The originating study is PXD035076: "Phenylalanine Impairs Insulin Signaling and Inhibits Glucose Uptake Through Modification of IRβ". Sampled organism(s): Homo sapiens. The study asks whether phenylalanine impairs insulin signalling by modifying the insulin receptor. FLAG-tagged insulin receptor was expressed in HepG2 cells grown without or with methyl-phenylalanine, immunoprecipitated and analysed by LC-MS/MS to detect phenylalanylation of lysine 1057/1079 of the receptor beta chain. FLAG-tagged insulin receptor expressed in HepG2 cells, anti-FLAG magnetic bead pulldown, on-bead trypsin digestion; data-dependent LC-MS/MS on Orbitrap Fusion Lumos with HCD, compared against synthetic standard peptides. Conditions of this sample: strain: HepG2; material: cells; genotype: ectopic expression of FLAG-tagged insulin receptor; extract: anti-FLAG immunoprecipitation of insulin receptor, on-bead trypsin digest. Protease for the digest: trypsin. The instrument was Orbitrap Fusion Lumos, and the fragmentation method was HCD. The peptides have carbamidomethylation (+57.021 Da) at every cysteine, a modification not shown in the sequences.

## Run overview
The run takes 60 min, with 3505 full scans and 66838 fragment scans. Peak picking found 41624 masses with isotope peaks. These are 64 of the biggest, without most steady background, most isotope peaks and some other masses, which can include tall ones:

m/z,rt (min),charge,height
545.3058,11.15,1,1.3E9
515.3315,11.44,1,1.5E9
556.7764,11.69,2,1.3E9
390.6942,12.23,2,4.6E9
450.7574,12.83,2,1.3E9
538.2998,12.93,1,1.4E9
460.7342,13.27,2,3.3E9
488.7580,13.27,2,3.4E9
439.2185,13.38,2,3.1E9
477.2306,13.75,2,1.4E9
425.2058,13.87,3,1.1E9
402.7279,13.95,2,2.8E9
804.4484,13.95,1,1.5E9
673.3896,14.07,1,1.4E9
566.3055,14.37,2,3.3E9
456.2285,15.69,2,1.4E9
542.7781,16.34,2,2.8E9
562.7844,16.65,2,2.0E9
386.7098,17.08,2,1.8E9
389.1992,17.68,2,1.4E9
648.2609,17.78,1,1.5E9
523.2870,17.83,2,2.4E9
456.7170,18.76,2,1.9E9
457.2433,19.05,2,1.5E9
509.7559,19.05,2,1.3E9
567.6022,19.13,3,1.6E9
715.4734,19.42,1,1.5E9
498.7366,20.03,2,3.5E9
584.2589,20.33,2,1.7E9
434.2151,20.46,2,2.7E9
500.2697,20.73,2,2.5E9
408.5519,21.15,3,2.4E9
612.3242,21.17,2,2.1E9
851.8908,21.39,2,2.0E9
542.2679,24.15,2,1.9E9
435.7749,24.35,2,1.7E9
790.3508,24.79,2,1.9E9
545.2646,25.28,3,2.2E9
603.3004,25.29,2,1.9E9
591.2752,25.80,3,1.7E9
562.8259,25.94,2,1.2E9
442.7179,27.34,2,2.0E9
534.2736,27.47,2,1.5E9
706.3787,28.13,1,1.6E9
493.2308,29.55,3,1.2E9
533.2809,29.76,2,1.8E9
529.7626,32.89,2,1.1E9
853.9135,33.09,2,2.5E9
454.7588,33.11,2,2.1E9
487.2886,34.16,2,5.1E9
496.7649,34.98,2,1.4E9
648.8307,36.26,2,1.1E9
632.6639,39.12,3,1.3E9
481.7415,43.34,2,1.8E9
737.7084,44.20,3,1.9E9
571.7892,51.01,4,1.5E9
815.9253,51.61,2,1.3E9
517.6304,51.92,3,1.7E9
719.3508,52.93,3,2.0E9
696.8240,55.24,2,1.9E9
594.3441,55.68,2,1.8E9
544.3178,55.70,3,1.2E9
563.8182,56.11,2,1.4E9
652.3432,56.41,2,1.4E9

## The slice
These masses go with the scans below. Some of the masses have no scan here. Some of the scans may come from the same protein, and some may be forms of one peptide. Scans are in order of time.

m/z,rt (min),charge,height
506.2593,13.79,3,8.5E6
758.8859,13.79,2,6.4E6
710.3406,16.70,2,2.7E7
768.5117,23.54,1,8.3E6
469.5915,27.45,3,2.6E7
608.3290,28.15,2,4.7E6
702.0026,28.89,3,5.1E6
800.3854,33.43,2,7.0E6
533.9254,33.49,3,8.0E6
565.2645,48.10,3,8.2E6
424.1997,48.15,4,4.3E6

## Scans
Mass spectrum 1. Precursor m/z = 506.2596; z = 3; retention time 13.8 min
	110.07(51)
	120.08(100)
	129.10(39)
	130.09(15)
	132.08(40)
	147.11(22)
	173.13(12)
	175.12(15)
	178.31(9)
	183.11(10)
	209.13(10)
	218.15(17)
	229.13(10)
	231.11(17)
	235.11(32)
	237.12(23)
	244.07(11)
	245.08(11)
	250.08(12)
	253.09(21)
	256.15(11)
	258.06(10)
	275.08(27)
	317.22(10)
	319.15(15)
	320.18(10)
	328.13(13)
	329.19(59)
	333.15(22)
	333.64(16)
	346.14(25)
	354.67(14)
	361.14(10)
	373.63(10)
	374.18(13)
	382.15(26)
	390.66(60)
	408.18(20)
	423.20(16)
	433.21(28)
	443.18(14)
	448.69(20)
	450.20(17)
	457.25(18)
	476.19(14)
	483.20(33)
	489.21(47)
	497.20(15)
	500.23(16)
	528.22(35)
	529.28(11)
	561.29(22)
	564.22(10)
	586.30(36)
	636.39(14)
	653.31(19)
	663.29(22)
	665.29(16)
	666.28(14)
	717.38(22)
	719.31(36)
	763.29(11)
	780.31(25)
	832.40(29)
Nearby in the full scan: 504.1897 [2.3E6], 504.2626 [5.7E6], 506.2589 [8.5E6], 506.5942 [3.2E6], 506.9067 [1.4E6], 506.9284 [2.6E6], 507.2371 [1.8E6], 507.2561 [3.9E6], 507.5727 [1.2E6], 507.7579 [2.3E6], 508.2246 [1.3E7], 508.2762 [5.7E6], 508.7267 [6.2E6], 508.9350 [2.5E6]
Peak labels: 147.11 y1; 218.15 y2; 317.22 y3; 561.29 y5; 717.38 y7; 832.40 y8; 457.25 b4; 229.13 b4 2+; 586.30 b5; 129.10 y1-H2O; 130.09 y1-NH3
Leading candidate: RKGDEVDGVDEVAK - 90%
From: Poly [ADP-ribose] polymerase 1 (PARP1, P09874)

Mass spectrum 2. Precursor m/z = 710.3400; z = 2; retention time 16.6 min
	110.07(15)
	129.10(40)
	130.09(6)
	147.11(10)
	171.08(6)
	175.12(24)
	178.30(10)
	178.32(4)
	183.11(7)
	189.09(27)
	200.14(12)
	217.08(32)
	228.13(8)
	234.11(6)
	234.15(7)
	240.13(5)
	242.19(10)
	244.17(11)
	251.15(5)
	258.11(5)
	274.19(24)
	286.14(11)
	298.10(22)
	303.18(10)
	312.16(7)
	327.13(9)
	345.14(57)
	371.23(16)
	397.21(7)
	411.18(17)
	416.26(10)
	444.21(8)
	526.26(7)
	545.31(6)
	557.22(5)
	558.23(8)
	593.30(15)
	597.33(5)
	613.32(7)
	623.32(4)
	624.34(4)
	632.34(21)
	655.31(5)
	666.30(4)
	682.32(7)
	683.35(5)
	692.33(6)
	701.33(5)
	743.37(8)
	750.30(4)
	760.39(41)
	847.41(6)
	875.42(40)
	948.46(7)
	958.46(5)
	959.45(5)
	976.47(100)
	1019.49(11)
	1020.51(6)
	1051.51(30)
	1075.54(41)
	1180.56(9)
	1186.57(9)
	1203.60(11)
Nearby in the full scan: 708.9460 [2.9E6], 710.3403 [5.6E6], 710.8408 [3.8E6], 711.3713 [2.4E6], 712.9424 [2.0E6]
Peak labels: no assignments
Leading candidate: unidentified

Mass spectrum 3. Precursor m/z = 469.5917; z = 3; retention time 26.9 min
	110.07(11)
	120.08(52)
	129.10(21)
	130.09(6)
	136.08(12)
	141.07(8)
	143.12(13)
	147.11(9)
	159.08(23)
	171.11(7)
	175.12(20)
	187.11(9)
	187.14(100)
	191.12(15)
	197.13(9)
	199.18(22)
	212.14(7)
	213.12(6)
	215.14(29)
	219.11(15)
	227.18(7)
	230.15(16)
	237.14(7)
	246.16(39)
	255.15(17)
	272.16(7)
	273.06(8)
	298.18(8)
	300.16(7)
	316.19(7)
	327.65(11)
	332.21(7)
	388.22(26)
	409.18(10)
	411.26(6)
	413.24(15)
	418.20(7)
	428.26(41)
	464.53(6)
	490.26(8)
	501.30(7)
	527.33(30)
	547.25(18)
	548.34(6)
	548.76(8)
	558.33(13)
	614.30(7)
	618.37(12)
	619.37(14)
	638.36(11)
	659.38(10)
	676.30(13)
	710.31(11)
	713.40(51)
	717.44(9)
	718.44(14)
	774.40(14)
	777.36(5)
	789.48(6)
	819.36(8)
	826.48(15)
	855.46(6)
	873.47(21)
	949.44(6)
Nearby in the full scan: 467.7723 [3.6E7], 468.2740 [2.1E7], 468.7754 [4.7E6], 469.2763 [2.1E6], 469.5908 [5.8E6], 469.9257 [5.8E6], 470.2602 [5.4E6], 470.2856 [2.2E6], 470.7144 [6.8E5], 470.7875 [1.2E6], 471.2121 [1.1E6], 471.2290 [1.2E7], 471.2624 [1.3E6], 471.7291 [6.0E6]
Peak labels: no assignments
Leading candidate: unidentified

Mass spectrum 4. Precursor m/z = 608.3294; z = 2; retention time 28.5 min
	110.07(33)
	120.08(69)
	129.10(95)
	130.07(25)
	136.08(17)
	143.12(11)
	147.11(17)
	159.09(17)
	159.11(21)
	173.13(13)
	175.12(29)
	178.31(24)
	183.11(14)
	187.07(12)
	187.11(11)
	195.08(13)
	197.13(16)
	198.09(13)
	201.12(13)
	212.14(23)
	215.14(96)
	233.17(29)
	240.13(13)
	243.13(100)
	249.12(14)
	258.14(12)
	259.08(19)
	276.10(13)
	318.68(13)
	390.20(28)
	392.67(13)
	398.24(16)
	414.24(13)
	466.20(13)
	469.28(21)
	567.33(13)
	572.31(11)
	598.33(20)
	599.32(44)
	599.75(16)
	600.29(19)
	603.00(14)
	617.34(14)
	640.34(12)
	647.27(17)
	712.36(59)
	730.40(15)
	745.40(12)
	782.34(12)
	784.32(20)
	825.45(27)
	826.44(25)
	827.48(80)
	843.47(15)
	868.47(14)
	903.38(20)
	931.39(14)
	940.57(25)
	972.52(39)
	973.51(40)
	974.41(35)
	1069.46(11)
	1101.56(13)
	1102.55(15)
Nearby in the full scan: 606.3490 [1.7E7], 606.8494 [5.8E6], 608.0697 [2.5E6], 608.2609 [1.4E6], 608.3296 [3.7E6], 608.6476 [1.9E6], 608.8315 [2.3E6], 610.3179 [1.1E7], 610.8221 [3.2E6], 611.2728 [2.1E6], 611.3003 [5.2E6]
Peak labels: 175.12 y1; 617.34 y5; 827.48 y7; 414.24 y7 2+; 940.57 y8; 276.10 b2; 599.32 b5; 259.08 b2-NH3
Leading candidate: QM(ox)LPLNTNIR - 30%
From: Exportin-1 (XPO1, O14980), if the peptide is right

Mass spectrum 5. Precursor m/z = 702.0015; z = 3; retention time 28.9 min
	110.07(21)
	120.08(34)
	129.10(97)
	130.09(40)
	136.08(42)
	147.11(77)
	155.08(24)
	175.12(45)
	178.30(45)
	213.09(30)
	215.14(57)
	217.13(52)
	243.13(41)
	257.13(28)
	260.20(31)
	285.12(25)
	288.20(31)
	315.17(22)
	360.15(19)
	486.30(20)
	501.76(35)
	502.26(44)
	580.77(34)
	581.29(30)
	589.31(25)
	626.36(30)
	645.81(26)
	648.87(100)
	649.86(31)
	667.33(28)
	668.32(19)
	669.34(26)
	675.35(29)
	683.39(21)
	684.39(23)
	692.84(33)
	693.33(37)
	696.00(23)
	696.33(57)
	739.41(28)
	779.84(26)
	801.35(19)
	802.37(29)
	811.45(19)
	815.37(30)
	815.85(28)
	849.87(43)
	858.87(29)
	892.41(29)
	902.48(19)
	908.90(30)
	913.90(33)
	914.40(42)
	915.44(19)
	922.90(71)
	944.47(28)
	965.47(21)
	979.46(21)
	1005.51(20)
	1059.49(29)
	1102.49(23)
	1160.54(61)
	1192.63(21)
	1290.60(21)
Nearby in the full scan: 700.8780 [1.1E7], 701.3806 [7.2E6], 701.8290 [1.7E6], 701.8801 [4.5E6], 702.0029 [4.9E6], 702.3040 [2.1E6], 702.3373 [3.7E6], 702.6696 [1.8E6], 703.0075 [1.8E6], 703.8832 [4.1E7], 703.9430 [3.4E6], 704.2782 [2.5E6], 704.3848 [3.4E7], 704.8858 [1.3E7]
Peak labels: 147.11 y1; 260.20 y2; 1102.49 y9; 501.76 b8 2+; 779.84 b12 2+; 858.87 b14 2+; 922.90 b15 2+; 979.46 b16 2+; 129.10 y1-H2O; 130.09 y1-NH3; 849.87 b14-H2O 2+; 913.90 b15-H2O 2+; 914.40 b15-NH3 2+; 669.34 precursor-H3PO4 3+; 696.00 precursor-H2O 3+; 696.33 precursor-NH3 3+; 120.08 immonium F; 136.08 immonium Y
Leading candidate: NREELGFRPEY(ph)SASQLK - 75%
From: Poly [ADP-ribose] polymerase 1 (PARP1, P09874), if the peptide is right

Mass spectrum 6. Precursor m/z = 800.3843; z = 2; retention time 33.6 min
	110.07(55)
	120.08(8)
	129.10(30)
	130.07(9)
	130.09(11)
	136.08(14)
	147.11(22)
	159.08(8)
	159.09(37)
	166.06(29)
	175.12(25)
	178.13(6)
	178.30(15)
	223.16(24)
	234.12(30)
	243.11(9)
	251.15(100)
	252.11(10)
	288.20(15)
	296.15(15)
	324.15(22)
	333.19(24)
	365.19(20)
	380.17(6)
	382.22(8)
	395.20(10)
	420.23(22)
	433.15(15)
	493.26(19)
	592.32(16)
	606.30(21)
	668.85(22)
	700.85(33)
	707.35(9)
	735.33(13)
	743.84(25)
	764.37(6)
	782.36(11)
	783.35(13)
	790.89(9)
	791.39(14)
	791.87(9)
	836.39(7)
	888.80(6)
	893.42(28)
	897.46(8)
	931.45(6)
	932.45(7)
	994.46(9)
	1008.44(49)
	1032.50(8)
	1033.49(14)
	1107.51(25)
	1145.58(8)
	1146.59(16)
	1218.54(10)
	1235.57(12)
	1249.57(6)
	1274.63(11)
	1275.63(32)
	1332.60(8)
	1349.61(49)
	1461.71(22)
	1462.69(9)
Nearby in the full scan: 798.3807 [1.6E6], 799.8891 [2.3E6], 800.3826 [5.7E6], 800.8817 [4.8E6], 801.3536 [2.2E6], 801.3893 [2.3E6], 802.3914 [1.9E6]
Peak labels: 147.11 y1; 333.19 y2; 420.23 y3; 606.30 y4; 836.39 y6; 893.42 y7; 1008.44 y8; 1107.51 y9; 1235.57 y10; 1349.61 y11; 743.84 y12 2+; 251.15 b2; 365.19 b3; 493.26 b4; 592.32 b5; 707.35 b6; 764.37 b7; 994.46 b9; 129.10 y1-H2O; 130.09 y1-NH3; 1218.54 y10-NH3; 1332.60 y11-NH3; 1249.57 b11-H2O; 223.16 a2; 791.87 precursor-NH3 2+; 159.08 internal-GT; 243.11 internal-NQ; 252.11 internal-HN; 380.17 internal-HNQ; 110.07 immonium H; 159.09 immonium W
Leading candidate: LHNQVN(deam)GTEWSWK - 99%
From: Exportin-1 (XPO1, O14980)

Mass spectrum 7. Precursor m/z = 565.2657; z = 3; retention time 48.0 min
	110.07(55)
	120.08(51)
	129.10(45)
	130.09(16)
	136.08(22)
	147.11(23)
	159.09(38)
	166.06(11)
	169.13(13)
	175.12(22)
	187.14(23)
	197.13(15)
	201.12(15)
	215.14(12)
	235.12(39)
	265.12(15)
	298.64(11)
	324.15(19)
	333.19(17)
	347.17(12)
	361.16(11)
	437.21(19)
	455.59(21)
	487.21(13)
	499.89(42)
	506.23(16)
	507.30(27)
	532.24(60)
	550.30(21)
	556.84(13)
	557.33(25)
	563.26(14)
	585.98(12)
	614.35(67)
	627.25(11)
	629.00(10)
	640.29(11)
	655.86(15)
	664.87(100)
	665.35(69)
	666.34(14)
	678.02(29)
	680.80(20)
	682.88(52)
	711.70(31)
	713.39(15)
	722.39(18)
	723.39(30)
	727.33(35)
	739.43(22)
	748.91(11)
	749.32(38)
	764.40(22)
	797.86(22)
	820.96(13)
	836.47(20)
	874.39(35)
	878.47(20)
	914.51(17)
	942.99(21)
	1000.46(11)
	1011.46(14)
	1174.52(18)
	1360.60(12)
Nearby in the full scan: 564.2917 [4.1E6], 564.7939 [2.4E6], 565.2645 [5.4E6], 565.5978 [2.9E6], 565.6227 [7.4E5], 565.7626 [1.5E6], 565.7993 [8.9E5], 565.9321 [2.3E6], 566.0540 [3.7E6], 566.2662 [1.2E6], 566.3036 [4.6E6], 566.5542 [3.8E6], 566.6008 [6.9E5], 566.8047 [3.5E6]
Peak labels: 147.11 y1; 333.19 y2; 640.29 y4; 727.33 y5; 874.39 y6; 1011.46 y7; 506.23 y7 2+; 1174.52 y8; 1360.60 y9; 680.80 y9 2+; 499.89 y10 3+; 797.86 y11 2+; 532.24 y11 3+; 197.13 b2; 129.10 y1-H2O; 130.09 y1-NH3; 169.13 a2; 487.21 internal-HWY; 110.07 immonium H; 120.08 immonium F; 136.08 immonium Y; 159.09 immonium W
Leading candidate: VPHWYHFSCFWK - 99%
From: Poly [ADP-ribose] polymerase 1 (PARP1, P09874)

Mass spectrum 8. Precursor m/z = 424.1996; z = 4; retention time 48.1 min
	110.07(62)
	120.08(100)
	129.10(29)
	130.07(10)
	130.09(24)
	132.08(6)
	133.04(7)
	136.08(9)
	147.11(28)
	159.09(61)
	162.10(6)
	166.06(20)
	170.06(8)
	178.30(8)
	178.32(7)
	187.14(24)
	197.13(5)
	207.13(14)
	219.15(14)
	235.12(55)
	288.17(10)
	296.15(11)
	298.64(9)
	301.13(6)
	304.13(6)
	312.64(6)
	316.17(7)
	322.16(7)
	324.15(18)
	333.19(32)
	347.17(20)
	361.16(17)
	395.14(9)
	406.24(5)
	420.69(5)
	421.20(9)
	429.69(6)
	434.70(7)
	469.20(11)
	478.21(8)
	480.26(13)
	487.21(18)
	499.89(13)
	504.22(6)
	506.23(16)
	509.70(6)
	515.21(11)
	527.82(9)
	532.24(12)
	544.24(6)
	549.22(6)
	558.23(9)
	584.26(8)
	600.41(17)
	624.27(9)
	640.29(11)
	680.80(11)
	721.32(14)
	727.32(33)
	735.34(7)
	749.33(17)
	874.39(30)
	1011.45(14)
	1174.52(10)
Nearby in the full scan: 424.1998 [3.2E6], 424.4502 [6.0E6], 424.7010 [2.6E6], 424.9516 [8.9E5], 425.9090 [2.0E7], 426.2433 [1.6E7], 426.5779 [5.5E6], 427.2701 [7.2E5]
The same neutral mass as scan 7, at another charge and at about the same time. Shared peaks include that scan's y5, y6, y7, y7 2+, y8, y9 2+, y10 3+ and y11 3+.
Peak labels: 147.11 y1; 333.19 y2; 480.26 y3; 640.29 y4; 727.32 y5; 874.39 y6; 1011.45 y7; 506.23 y7 2+; 1174.52 y8; 680.80 y9 2+; 749.33 y10 2+; 499.89 y10 3+; 532.24 y11 3+; 197.13 b2; 129.10 y1-H2O; 130.09 y1-NH3; 316.17 y2-NH3; 207.13 internal-PH-CO; 235.12 internal-PH; 296.15 internal-HW-CO; 301.13 internal-YH; 324.15 internal-HW; 395.14 internal-FSC; 421.20 internal-PHW; 487.21 internal-HWY; 624.27 internal-HWYH; 721.32 internal-PHWYH; 110.07 immonium H; 120.08 immonium F; 133.04 immonium C(cam); 136.08 immonium Y; 159.09 immonium W
Leading candidate: VPHWYHFSCFWK - 99%
From: Poly [ADP-ribose] polymerase 1 (PARP1, P09874)

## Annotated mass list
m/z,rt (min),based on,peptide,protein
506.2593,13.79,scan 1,RKGDEVDGVDEVAK,PARP1
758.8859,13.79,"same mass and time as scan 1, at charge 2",RKGDEVDGVDEVAK,PARP1
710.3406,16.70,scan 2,unlabelled,-
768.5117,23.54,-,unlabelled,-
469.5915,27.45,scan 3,unlabelled,-
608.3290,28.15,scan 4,QM(ox)LPLNTNIR (only a guess),"XPO1, if the peptide is right"
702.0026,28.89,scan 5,NREELGFRPEY(ph)SASQLK (uncertain),"PARP1, if the peptide is right"
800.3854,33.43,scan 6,LHNQVN(deam)GTEWSWK,XPO1
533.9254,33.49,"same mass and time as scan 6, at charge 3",LHNQVN(deam)GTEWSWK,XPO1
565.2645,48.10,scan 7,VPHWYHFSCFWK,PARP1
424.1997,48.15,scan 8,VPHWYHFSCFWK,PARP1

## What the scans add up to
- Scans 1, 7 and 8: 2 peptides of Poly [ADP-ribose] polymerase 1 (PARP1, P09874). These scans cover residues 48-59 and 208-221 of its 1014 residues. Scan 5 may belong here too.